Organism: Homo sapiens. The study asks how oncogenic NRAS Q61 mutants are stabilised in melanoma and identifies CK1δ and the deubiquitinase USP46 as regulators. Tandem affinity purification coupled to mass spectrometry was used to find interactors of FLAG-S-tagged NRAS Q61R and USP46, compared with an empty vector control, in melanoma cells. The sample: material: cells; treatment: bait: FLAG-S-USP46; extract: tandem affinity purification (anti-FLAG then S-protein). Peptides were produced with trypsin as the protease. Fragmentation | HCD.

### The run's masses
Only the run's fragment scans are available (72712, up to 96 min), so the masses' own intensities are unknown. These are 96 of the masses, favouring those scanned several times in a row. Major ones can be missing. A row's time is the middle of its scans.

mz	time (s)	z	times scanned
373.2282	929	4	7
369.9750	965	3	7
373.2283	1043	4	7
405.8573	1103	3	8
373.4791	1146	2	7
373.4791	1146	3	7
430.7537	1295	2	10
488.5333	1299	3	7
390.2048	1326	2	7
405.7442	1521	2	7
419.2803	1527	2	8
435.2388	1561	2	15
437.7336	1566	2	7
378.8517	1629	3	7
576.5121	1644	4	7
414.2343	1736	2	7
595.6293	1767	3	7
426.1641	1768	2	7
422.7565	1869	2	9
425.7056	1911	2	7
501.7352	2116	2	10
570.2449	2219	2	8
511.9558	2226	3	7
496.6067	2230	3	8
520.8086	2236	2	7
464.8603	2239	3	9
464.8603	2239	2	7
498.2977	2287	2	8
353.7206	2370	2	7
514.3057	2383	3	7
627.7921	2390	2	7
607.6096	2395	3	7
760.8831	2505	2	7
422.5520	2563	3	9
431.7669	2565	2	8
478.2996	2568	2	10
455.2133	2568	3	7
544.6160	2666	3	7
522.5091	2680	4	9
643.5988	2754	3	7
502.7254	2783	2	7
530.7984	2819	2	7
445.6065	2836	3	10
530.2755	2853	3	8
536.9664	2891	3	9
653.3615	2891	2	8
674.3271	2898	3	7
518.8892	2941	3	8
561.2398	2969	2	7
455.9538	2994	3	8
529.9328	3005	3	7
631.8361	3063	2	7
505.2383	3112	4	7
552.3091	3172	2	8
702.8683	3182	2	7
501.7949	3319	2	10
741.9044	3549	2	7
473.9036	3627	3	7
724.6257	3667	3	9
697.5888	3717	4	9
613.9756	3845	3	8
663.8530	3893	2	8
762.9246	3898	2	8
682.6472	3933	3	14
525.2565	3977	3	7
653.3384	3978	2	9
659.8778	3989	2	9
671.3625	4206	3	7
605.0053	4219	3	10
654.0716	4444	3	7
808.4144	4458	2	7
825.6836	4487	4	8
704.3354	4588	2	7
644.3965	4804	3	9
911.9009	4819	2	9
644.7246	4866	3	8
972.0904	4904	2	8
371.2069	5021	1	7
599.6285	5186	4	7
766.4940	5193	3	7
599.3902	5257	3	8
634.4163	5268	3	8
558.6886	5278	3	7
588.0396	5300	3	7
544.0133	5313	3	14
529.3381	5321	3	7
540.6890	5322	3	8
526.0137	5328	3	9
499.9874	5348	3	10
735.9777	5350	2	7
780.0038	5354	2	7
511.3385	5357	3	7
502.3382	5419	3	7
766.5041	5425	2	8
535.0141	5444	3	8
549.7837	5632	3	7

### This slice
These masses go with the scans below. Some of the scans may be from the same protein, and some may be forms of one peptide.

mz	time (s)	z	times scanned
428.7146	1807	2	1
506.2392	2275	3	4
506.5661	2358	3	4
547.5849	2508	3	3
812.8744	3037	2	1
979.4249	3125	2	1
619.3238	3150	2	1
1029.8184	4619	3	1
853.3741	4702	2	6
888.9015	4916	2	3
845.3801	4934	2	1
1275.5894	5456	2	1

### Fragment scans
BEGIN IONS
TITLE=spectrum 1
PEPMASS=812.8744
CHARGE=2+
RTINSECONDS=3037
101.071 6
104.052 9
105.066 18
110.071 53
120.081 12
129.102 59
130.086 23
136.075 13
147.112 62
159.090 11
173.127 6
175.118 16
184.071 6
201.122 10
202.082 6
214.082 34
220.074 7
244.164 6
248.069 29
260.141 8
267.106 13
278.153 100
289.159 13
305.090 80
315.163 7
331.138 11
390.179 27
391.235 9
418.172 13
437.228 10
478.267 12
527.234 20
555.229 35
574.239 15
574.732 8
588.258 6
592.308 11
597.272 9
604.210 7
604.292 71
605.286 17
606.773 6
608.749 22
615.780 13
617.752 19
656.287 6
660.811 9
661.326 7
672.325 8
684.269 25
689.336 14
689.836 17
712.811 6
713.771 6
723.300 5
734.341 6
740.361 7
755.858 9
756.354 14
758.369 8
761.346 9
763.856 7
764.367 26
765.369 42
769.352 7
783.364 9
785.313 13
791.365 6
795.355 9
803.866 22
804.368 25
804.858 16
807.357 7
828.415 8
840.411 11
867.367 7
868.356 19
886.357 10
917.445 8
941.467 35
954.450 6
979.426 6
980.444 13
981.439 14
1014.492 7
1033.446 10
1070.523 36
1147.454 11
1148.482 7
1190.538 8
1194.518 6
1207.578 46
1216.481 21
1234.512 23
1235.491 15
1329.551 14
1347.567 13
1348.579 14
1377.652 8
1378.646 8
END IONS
Match: SC[+57.0215]GIHETTFNSIMK
Confidence in the match: high
Protein: Actin, cytoplasmic 2 (ACTG1, P63261) (or a close relative)
Peak labels: 147.112 y1; 278.153 y2; 391.235 y3; 478.267 y4; 592.308 y5; 840.411 y7; 941.467 y8; 1070.523 y9; 1207.578 y10; 604.292 y10++; 1377.652 y12; 689.336 y12++; 769.352 y13++; 248.069 b2; 305.090 b3; 418.172 b4; 555.229 b5; 684.269 b6; 785.313 b7; 886.357 b8; 1033.446 b9; 1147.454 b10; 574.239 b10++; 1234.512 b11; 617.752 b11++; 1347.567 b12; 129.102 y1-H2O; 130.086 y1-NH3; 260.141 y2-H2O; 1190.538 y10-NH3; 868.356 b8-H2O; 1216.481 b11-H2O; 608.749 b11-H2O++; 220.074 a2; 390.179 a4; 527.234 a5; 803.866 p-H2O++; 804.368 p-NH3++; 173.127 internal SI-CO; 184.071 internal NS-H2O; 201.122 internal SI; 202.082 internal NS; 267.106 internal HE; 315.163 internal NSI; 104.052 immonium M; 110.071 immonium H; 120.081 immonium F; 689.836 y12++ isotope; 1348.579 b12 isotope; 1378.646 y12 isotope

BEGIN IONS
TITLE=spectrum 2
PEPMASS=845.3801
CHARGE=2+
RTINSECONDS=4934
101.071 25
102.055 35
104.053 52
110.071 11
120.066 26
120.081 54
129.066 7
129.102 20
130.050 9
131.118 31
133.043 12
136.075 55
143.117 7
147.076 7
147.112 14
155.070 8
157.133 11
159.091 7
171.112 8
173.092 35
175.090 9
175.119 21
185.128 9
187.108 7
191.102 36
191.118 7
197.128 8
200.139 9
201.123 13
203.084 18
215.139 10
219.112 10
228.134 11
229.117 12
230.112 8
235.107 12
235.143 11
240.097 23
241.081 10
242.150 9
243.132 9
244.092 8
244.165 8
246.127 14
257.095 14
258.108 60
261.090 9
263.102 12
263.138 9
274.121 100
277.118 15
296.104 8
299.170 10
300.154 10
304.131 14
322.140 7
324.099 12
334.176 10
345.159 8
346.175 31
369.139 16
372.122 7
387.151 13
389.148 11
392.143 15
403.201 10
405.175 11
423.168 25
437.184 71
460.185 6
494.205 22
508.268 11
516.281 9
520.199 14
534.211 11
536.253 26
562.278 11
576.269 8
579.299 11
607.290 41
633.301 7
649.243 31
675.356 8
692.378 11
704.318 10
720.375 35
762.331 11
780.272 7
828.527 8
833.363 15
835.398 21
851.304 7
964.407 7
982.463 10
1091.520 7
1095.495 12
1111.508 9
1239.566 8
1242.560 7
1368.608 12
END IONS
Match: LC[+57.0215]YVALDFEQEMAT
Confidence in the match: high
Protein: Actin, cytoplasmic 2 (ACTG1, P63261) (or a close relative)
Peak labels: 120.066 y1; 191.102 y2; 322.140 y3; 274.121 b2; 437.184 b3; 536.253 b4; 607.290 b5; 720.375 b6; 835.398 b7; 982.463 b8; 1111.508 b9; 1239.566 b10; 1368.608 b11; 102.055 y1-H2O; 173.092 y2-H2O; 304.131 y3-H2O; 246.127 a2; 692.378 a6; 143.117 internal VA-CO; 157.133 internal AL-CO; 171.112 internal VA; 175.090 internal MA-CO; 185.128 internal AL; 201.123 internal LD-CO; 203.084 internal MA; 229.117 internal LD; 230.112 internal EQ-CO; 235.107 internal DF-CO; 235.143 internal YV-CO; 240.097 internal EQ-H2O; 258.108 internal EQ; 261.090 internal EM; 263.102 internal DF; 263.138 internal YV; 277.118 internal FE; 296.104 internal C[+57.0215]Y-CO; 300.154 internal ALD; 324.099 internal C[+57.0215]Y; 334.176 internal YVA; 369.139 internal EQE-H2O; 387.151 internal EQE; 389.148 internal QEM; 392.143 internal DFE; 405.175 internal FEQ; 423.168 internal C[+57.0215]YV; 460.185 internal QEMA; 494.205 internal C[+57.0215]YVA; 520.199 internal DFEQ; 101.071 immonium Q; 104.053 immonium M; 120.081 immonium F; 133.043 immonium C(cam); 136.075 immonium Y

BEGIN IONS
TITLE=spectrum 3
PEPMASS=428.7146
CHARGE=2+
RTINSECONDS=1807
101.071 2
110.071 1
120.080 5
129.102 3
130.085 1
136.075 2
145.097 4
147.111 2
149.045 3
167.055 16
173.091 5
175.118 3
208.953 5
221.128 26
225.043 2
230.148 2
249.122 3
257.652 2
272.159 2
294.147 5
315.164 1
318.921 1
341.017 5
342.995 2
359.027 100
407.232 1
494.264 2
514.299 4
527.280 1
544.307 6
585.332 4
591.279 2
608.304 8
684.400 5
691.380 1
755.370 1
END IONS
Match: TFNSIM[+15.9949]K
Confidence in the match: high
Protein: Actin, cytoplasmic 2 (ACTG1, P63261) (or a close relative)
Peak labels: 147.111 y1; 294.147 y2; 407.232 y3; 494.264 y4; 608.304 y5; 755.370 y6; 249.122 b2; 129.102 y1-H2O; 130.085 y1-NH3; 230.148 y2-CH4SO; 544.307 y5-CH4SO; 591.279 y5-NH3; 221.128 a2; 315.164 internal NSI; 120.080 immonium F

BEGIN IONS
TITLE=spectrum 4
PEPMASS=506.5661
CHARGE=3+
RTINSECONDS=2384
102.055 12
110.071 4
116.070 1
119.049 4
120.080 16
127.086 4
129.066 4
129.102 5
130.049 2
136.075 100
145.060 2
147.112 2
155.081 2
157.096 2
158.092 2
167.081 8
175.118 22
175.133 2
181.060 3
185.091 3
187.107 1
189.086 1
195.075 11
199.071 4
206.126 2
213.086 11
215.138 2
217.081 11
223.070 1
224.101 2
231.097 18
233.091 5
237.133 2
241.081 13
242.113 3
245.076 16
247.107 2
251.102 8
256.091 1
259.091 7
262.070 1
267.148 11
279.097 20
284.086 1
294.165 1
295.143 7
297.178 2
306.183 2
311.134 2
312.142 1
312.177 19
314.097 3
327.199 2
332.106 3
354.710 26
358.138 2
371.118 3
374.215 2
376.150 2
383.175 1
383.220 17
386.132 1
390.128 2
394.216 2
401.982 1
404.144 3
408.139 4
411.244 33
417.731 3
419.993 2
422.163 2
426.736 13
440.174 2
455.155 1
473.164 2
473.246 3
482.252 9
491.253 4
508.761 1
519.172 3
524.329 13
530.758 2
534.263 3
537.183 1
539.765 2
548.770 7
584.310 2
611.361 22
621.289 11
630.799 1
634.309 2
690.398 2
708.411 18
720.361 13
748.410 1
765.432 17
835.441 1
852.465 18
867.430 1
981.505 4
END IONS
Match: Q[+0.9840]EYDESGPSIVHR
Confidence in the match: high
Protein: Actin, cytoplasmic 2 (ACTG1, P63261) (or a close relative)
Peak labels: 175.118 y1; 312.177 y2; 411.244 y3; 206.126 y3++; 524.329 y4; 611.361 y5; 306.183 y5++; 708.411 y6; 354.710 y6++; 765.432 y7; 383.220 y7++; 852.465 y8; 426.736 y8++; 981.505 y9; 491.253 y9++; 548.770 y10++; 259.091 b2; 537.183 b4; 158.092 y1-NH3; 294.165 y2-H2O; 394.216 y3-NH3; 297.178 y5-H2O++; 690.398 y6-H2O; 748.410 y7-NH3; 374.215 y7-H2O++; 835.441 y8-NH3; 417.731 y8-H2O++; 482.252 y9-H2O++; 539.765 y10-H2O++; 241.081 b2-H2O; 404.144 b3-H2O; 519.172 b4-H2O; 102.055 a1; 231.097 a2; 127.086 internal GP-CO; 145.060 internal SG; 155.081 internal GP; 157.096 internal PS-CO; 167.081 internal PS-H2O; 185.091 internal PS; 189.086 internal ES-CO; 199.071 internal ES-H2O; 217.081 internal ES; 224.101 internal SGP-H2O; 237.133 internal VH; 242.113 internal SGP; 245.076 internal DE; 251.102 internal YD-CO; 279.097 internal YD; 314.097 internal DES-H2O; 332.106 internal DES; 390.128 internal EYD-H2O; 408.139 internal EYD; 110.071 immonium H; 136.075 immonium Y

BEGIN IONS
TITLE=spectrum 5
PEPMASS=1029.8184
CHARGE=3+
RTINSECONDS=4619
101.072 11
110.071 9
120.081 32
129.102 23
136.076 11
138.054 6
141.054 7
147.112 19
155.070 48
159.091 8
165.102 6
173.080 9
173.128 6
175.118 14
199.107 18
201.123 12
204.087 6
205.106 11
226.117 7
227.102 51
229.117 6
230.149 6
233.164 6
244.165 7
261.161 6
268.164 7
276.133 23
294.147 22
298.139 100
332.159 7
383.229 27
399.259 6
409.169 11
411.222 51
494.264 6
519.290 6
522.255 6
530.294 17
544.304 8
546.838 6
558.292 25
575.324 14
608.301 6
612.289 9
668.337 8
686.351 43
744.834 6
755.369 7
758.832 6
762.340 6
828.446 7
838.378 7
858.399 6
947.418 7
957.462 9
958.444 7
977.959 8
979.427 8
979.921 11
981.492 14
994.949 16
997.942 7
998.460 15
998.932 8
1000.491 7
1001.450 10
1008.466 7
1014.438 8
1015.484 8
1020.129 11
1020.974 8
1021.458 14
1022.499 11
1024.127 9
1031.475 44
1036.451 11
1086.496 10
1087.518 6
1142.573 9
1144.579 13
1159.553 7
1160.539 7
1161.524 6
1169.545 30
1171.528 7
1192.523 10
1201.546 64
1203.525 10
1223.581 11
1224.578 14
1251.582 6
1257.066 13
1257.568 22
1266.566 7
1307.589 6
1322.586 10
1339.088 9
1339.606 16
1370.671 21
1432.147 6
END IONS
Compared with scan 3, the neutral mass is about 2231.02 Da heavier. Shared peaks include that scan's y1, y2, y4, y5 and y6.
Match: PEALFQPSFLGMESC[+57.0215]GIHETTFNSIM[+15.9949]K
Confidence in the match: high
Protein: Actin, cytoplasmic 2 (ACTG1, P63261) (or a close relative)
Peak labels: 147.112 y1; 294.147 y2; 494.264 y4; 608.301 y5; 755.369 y6; 957.462 y8; 1086.496 y9; 1223.581 y10; 612.289 y10++; 979.427 y17++; 1201.546 y21++; 1339.088 y23++; 227.102 b2; 298.139 b3; 411.222 b4; 558.292 b5; 686.351 b6; 1001.450 b18++; 129.102 y1-H2O; 230.149 y2-CH4SO; 544.304 y5-CH4SO; 947.418 y17-CH4SO++; 1169.545 y21-CH4SO++; 1192.523 y21-H2O++; 1257.066 y22-NH3++; 668.337 b6-H2O; 1000.491 b9-NH3; 199.107 a2; 383.229 a4; 530.294 a5; 1024.127 p-NH3+++; 173.128 internal SI-CO; 201.123 internal SI; 226.117 internal QP; 233.164 internal LF-CO; 261.161 internal LF; 276.133 internal FQ; 332.159 internal PSF; 101.072 immonium Q; 110.071 immonium H; 120.081 immonium F; 979.921 y17++ isotope; 1224.578 y10 isotope; 1257.568 y22-NH3++ isotope

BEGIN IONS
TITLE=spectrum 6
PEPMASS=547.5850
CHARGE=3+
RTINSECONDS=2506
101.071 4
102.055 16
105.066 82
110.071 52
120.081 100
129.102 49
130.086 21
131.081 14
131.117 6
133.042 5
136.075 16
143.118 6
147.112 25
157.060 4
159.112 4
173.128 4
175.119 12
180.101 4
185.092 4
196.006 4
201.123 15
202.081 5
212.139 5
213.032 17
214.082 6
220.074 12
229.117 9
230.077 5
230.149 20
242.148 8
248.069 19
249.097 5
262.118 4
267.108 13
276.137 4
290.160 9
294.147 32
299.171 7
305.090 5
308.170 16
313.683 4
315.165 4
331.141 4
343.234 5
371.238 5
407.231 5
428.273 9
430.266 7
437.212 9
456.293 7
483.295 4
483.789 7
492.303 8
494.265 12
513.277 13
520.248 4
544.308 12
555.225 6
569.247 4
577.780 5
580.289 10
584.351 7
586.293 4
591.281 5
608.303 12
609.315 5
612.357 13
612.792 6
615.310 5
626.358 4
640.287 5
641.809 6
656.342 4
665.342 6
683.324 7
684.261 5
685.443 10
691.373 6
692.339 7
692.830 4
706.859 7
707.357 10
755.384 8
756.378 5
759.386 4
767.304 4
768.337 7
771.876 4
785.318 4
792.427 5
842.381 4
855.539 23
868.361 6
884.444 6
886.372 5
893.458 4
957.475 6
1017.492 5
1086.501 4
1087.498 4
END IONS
Relative to scan 1, the neutral mass is about 16.00 Da heavier. Recurring here: that scan's b2, b3, b5, b7, b8 and y1. Moved by the same mass: that scan's y2 to 294.147, y3 to 407.231, y4 to 494.265, y5 to 608.303, y8 to 957.475.
Match: SC[+57.0215]GIHETTFNSIM[+15.9949]K
Confidence in the match: high
Protein: Actin, cytoplasmic 2 (ACTG1, P63261) (or a close relative)
Peak labels: 147.112 y1; 294.147 y2; 407.231 y3; 494.265 y4; 608.303 y5; 755.384 y6; 957.475 y8; 1086.501 y9; 248.069 b2; 305.090 b3; 555.225 b5; 785.318 b7; 886.372 b8; 129.102 y1-H2O; 130.086 y1-NH3; 230.149 y2-CH4SO; 276.137 y2-H2O; 343.234 y3-CH4SO; 430.266 y4-CH4SO; 544.308 y5-CH4SO; 591.281 y5-NH3; 691.373 y6-CH4SO; 792.427 y7-CH4SO; 768.337 y13-H2O++; 767.304 b7-H2O; 868.361 b8-H2O; 220.074 a2; 308.170 internal GIH; 315.165 internal NSI; 331.141 internal C[+57.0215]GI; 437.212 internal GIHE; 102.055 immonium E; 110.071 immonium H; 120.081 immonium F; 133.042 immonium C(cam); 1087.498 y9 isotope

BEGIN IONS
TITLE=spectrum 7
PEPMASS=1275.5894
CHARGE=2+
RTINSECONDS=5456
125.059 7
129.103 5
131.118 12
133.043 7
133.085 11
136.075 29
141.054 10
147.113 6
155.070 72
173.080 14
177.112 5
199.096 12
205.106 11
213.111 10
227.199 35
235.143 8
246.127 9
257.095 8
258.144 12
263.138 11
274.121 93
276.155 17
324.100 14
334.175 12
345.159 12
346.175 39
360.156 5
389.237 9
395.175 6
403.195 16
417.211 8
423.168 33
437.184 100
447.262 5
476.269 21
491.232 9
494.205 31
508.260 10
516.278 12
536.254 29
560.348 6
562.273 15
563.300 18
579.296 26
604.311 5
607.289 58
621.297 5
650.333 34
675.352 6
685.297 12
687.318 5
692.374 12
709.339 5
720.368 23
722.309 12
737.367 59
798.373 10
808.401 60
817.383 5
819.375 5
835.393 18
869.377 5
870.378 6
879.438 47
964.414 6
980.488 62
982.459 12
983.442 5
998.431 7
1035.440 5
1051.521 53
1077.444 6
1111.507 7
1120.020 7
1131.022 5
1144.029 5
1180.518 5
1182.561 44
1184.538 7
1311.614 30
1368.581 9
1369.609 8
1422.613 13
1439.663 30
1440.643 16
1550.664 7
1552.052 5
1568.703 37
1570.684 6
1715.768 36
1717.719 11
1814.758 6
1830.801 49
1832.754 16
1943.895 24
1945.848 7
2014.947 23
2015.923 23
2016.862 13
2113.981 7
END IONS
Relative to scan 2, this peptide measures about 860.42 Da heavier. Recurring here: scan 2's b2, b3, b4, b5, b6, b7, b8 and b9. Moved by the same mass: that scan's y1 to 980.488 (y10 here), y2 to 1051.521 (y11 here), y3 to 1182.561 (y12 here).
Match: LC[+57.0215]YVALDFEQEMATAASSSSLEK
Confidence in the match: high
Protein: Actin, cytoplasmic 2 (ACTG1, P63261) (or a close relative)
Peak labels: 147.113 y1; 276.155 y2; 389.237 y3; 476.269 y4; 563.300 y5; 650.333 y6; 737.367 y7; 808.401 y8; 879.438 y9; 980.488 y10; 1051.521 y11; 1182.561 y12; 1311.614 y13; 1439.663 y14; 1568.703 y15; 1715.768 y16; 1830.801 y17; 1943.895 y18; 2113.981 y20; 274.121 b2; 437.184 b3; 536.254 b4; 607.289 b5; 720.368 b6; 835.393 b7; 982.459 b8; 1111.507 b9; 1570.684 b13; 129.103 y1-H2O; 258.144 y2-H2O; 817.383 b7-H2O; 246.127 a2; 508.260 a4; 579.296 a5; 692.374 a6; 235.143 internal YV-CO; 263.138 internal YV; 324.100 internal C[+57.0215]Y; 334.175 internal YVA; 423.168 internal C[+57.0215]YV; 494.205 internal C[+57.0215]YVA; 133.043 immonium C(cam); 136.075 immonium Y

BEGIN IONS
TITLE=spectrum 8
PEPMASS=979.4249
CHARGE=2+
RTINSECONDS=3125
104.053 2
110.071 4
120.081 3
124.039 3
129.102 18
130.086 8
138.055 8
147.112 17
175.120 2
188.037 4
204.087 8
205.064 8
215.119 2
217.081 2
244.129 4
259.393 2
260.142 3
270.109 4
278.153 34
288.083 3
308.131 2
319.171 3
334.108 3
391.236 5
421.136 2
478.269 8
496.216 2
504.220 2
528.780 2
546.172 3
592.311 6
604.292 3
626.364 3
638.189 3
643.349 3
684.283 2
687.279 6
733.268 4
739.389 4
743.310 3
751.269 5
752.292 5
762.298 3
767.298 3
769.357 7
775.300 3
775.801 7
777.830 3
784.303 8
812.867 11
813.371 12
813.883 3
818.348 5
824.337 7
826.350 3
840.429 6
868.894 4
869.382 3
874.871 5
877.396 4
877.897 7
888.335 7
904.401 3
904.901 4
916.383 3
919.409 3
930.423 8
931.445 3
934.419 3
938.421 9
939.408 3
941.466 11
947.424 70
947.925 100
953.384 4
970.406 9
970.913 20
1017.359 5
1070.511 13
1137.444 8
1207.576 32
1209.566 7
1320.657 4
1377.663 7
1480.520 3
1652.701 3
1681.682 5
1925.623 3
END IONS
Relative to scan 1, the neutral mass is about 333.10 Da heavier. Shared peaks include that scan's y5, y7, y8, y9, y10, y10++, y12 and y13++. Shifted by that mass, divided by the ion's charge: scan 1's b3 to 638.189 (b6 here), b4 to 751.269 (b7 here), b5 to 888.335 (b8 here), b6 to 1017.359 (b9 here), b11++ to 784.303 (b14++ here).
Match: GM[+15.9949]ESC[+57.0215]GIHETTFNSIMK
Confidence in the match: high
Protein: Actin, cytoplasmic 2 (ACTG1, P63261) (or a close relative)
Peak labels: 147.112 y1; 278.153 y2; 391.236 y3; 478.269 y4; 592.311 y5; 739.389 y6; 840.429 y7; 941.466 y8; 1070.511 y9; 1207.576 y10; 604.292 y10++; 1320.657 y11; 1377.663 y12; 769.357 y13++; 812.867 y14++; 877.396 y15++; 205.064 b2; 334.108 b3; 421.136 b4; 638.189 b6; 751.269 b7; 888.335 b8; 1017.359 b9; 784.303 b14++; 129.102 y1-H2O; 130.086 y1-NH3; 260.142 y2-H2O; 868.894 y15-NH3++; 270.109 b3-CH4SO; 687.279 b7-CH4SO; 733.268 b7-H2O; 824.337 b8-CH4SO; 775.300 b14-H2O++; 775.801 b14-NH3++; 947.424 p-CH4SO++; 970.406 p-H2O++; 970.913 p-NH3++; 217.081 internal ES; 104.053 immonium M; 110.071 immonium H; 120.081 immonium F; 813.371 y14++ isotope; 877.897 y15++ isotope; 947.925 p-CH4SO++ isotope

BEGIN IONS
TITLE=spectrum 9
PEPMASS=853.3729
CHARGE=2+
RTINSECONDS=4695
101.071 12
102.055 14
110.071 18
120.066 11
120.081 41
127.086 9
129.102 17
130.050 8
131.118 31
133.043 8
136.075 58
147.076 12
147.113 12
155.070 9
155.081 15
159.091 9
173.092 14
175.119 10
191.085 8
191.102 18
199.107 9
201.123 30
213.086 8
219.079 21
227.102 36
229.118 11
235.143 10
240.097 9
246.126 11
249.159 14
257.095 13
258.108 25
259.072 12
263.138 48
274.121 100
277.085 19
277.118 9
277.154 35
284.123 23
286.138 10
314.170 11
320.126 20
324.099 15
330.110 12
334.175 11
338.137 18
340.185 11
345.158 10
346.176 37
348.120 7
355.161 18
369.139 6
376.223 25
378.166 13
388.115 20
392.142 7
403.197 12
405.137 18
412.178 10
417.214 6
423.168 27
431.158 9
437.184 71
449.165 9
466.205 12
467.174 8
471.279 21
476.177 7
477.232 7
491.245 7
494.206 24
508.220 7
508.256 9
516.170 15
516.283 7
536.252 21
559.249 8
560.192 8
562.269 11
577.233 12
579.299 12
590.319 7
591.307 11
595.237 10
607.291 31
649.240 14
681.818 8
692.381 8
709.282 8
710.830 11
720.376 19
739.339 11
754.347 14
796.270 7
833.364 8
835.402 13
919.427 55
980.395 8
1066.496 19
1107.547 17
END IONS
Against scan 2, this peptide measures about 15.99 Da heavier. Recurring here: that scan's b2, b3, b4, b5, b6, b7, y1 and y2.
Match: LC[+57.0215]YVALDFEQEM[+15.9949]AT
Confidence in the match: high
Protein: Actin, cytoplasmic 2 (ACTG1, P63261) (or a close relative)
Peak labels: 120.066 y1; 191.102 y2; 338.137 y3; 467.174 y4; 595.237 y5; 274.121 b2; 437.184 b3; 536.252 b4; 607.291 b5; 720.376 b6; 835.402 b7; 102.055 y1-H2O; 173.092 y2-H2O; 320.126 y3-H2O; 449.165 y4-H2O; 577.233 y5-H2O; 246.126 a2; 508.256 a4; 692.381 a6; 330.110 internal EM[+15.9949]A-H2O; 334.175 internal YVA; 348.120 internal EM[+15.9949]A; 392.142 internal DFE; 423.168 internal C[+57.0215]YV; 476.177 internal QEM[+15.9949]A; 494.206 internal C[+57.0215]YVA; 101.071 immonium Q; 120.081 immonium F; 133.043 immonium C(cam); 136.075 immonium Y

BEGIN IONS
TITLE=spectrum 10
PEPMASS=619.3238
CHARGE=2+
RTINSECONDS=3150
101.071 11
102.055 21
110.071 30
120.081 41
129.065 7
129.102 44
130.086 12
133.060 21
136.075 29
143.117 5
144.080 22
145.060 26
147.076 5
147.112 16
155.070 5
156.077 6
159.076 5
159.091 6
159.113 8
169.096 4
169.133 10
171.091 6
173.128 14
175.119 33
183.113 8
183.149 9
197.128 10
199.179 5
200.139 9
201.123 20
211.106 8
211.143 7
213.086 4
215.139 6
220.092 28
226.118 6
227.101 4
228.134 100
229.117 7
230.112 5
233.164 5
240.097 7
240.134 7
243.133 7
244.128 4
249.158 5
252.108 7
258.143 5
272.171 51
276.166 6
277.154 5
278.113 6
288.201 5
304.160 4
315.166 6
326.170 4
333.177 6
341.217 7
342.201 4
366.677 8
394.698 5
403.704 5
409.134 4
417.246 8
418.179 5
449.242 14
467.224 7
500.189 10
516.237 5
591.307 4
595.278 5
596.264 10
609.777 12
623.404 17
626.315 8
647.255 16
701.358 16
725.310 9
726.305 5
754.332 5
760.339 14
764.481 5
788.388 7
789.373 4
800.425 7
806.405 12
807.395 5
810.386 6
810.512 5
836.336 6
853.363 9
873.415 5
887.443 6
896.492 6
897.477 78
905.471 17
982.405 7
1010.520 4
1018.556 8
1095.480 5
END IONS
Match: KDLYANTVLSGG
Confidence in the match: fairly high
Protein: Actin, cytoplasmic 2 (ACTG1, P63261) (or a close relative)
Peak labels: 133.060 y2; 220.092 y3; 333.177 y4; 244.128 b2; 591.307 b5; 806.405 b7; 403.704 b7++; 905.471 b8; 1018.556 b9; 315.166 y4-H2O; 226.118 b2-H2O; 227.101 b2-NH3; 788.388 b7-H2O; 789.373 b7-NH3; 394.698 b7-H2O++; 136.075 immonium Y

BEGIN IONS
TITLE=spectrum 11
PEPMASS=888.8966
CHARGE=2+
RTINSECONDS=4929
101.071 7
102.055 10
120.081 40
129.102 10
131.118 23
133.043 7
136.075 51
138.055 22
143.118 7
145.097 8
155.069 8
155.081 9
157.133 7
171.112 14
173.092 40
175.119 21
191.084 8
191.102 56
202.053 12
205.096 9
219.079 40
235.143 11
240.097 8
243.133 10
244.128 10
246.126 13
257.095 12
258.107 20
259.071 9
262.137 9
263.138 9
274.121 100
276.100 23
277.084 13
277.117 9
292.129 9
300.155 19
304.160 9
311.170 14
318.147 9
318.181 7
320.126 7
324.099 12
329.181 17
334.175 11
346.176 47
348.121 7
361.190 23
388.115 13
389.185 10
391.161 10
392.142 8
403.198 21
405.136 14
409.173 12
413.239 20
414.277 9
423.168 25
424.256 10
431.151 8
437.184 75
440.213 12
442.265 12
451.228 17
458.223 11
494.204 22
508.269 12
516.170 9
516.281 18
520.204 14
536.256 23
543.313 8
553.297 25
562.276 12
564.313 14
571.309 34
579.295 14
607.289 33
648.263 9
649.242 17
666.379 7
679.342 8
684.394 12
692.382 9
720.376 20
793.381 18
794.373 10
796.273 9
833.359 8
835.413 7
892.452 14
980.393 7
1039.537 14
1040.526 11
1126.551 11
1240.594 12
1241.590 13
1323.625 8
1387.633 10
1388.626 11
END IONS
Compared with scan 9, this peptide measures about 71.05 Da heavier. The peaks in common include scan 9's b2, b3, b4, b5 and b6.
Match: LC[+57.0215]YVALDFEQEM[+15.9949]ATA
Confidence in the match: high
Protein: Actin, cytoplasmic 2 (ACTG1, P63261) (or a close relative)
Peak labels: 191.102 y2; 262.137 y3; 409.173 y4; 274.121 b2; 437.184 b3; 536.256 b4; 607.289 b5; 720.376 b6; 173.092 y2-H2O; 244.128 y3-H2O; 391.161 y4-H2O; 520.204 y5-H2O; 648.263 y6-H2O; 649.242 y6-NH3; 246.126 a2; 579.295 a5; 692.382 a6; 300.155 internal ALD; 320.126 internal M[+15.9949]AT; 334.175 internal YVA; 348.121 internal EM[+15.9949]A; 392.142 internal DFE; 423.168 internal C[+57.0215]YV; 494.204 internal C[+57.0215]YVA; 101.071 immonium Q; 102.055 immonium E; 120.081 immonium F; 133.043 immonium C(cam); 136.075 immonium Y

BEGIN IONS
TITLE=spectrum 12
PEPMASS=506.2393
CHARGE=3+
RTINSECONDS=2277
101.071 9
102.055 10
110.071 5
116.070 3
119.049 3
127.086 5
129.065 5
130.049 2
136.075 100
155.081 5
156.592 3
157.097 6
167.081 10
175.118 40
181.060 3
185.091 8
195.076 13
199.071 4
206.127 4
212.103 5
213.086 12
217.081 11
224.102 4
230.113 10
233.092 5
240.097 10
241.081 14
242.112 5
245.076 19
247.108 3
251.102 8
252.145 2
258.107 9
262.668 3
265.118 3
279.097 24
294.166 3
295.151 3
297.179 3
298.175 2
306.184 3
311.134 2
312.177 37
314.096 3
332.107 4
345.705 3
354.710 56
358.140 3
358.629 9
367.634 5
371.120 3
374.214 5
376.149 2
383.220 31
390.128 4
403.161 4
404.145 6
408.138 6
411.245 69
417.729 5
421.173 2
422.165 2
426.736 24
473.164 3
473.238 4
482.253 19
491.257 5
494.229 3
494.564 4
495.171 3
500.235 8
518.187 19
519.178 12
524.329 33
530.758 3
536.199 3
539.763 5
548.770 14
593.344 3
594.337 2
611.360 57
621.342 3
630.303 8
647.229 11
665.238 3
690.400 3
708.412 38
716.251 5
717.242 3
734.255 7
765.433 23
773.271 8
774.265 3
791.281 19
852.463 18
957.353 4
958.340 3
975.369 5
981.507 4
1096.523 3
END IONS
Relative to scan 4, this peptide measures about 0.98 Da lighter. Recurring here: scan 4's y6++, y7, y7++, y8, y8++, y9, y9++ and y10++. Shifted by that mass: that scan's b2 to 258.107, b4 to 536.199.
Match: QEYDESGPSIVHR
Confidence in the match: high
Protein: Actin, cytoplasmic 2 (ACTG1, P63261) (or a close relative)
Peak labels: 175.118 y1; 312.177 y2; 156.592 y2++; 411.245 y3; 206.127 y3++; 524.329 y4; 262.668 y4++; 611.360 y5; 306.184 y5++; 708.412 y6; 354.710 y6++; 765.433 y7; 383.220 y7++; 852.463 y8; 426.736 y8++; 981.507 y9; 491.257 y9++; 548.770 y10++; 630.303 y11++; 258.107 b2; 421.173 b3; 536.199 b4; 665.238 b5; 294.166 y2-H2O; 295.151 y2-NH3; 593.344 y5-H2O; 594.337 y5-NH3; 297.179 y5-H2O++; 690.400 y6-H2O; 345.705 y6-H2O++; 374.214 y7-H2O++; 417.729 y8-H2O++; 482.253 y9-H2O++; 539.763 y10-H2O++; 240.097 b2-H2O; 241.081 b2-NH3; 403.161 b3-H2O; 404.145 b3-NH3; 518.187 b4-H2O; 647.229 b5-H2O; 734.255 b6-H2O; 791.281 b7-H2O; 975.369 b9-H2O; 101.071 a1; 230.113 a2; 500.235 p-H2O+++; 127.086 internal GP-CO; 155.081 internal GP; 157.097 internal PS-CO; 167.081 internal PS-H2O; 185.091 internal PS; 199.071 internal ES-H2O; 217.081 internal ES; 224.102 internal SGP-H2O; 242.112 internal SGP; 245.076 internal DE; 251.102 internal YD-CO; 279.097 internal YD; 298.175 internal PSI; 314.096 internal DES-H2O; 332.107 internal DES; 390.128 internal EYD-H2O; 408.138 internal EYD; 495.171 internal YDES; 102.055 immonium E; 110.071 immonium H; 136.075 immonium Y

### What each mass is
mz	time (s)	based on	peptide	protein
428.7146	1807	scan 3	TFNSIM[+15.9949]K	ACTG1 (or a close relative)
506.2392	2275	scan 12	QEYDESGPSIVHR	ACTG1 (or a close relative)
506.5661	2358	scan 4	Q[+0.9840]EYDESGPSIVHR	ACTG1 (or a close relative)
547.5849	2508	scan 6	SC[+57.0215]GIHETTFNSIM[+15.9949]K	ACTG1 (or a close relative)
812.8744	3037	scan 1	SC[+57.0215]GIHETTFNSIMK	ACTG1 (or a close relative)
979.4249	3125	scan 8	GM[+15.9949]ESC[+57.0215]GIHETTFNSIMK	ACTG1 (or a close relative)
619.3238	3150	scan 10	KDLYANTVLSGG	ACTG1 (or a close relative)
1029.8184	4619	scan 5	PEALFQPSFLGMESC[+57.0215]GIHETTFNSIM[+15.9949]K	ACTG1 (or a close relative)
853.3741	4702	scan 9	LC[+57.0215]YVALDFEQEM[+15.9949]AT	ACTG1 (or a close relative)
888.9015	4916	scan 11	LC[+57.0215]YVALDFEQEM[+15.9949]ATA	ACTG1 (or a close relative)
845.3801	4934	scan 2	LC[+57.0215]YVALDFEQEMAT	ACTG1 (or a close relative)
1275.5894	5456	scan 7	LC[+57.0215]YVALDFEQEMATAASSSSLEK	ACTG1 (or a close relative)

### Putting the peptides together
- Scans 1, 2, 3, 4, 5, 6, 7, 8, 9, 10, 11 and 12: 9 peptides of Actin, cytoplasmic 2 (ACTG1, P63261). These scans cover residues 216-238, 258-284, 291-302 and 360-372 of its 375 residues. Each could also come from a close relative.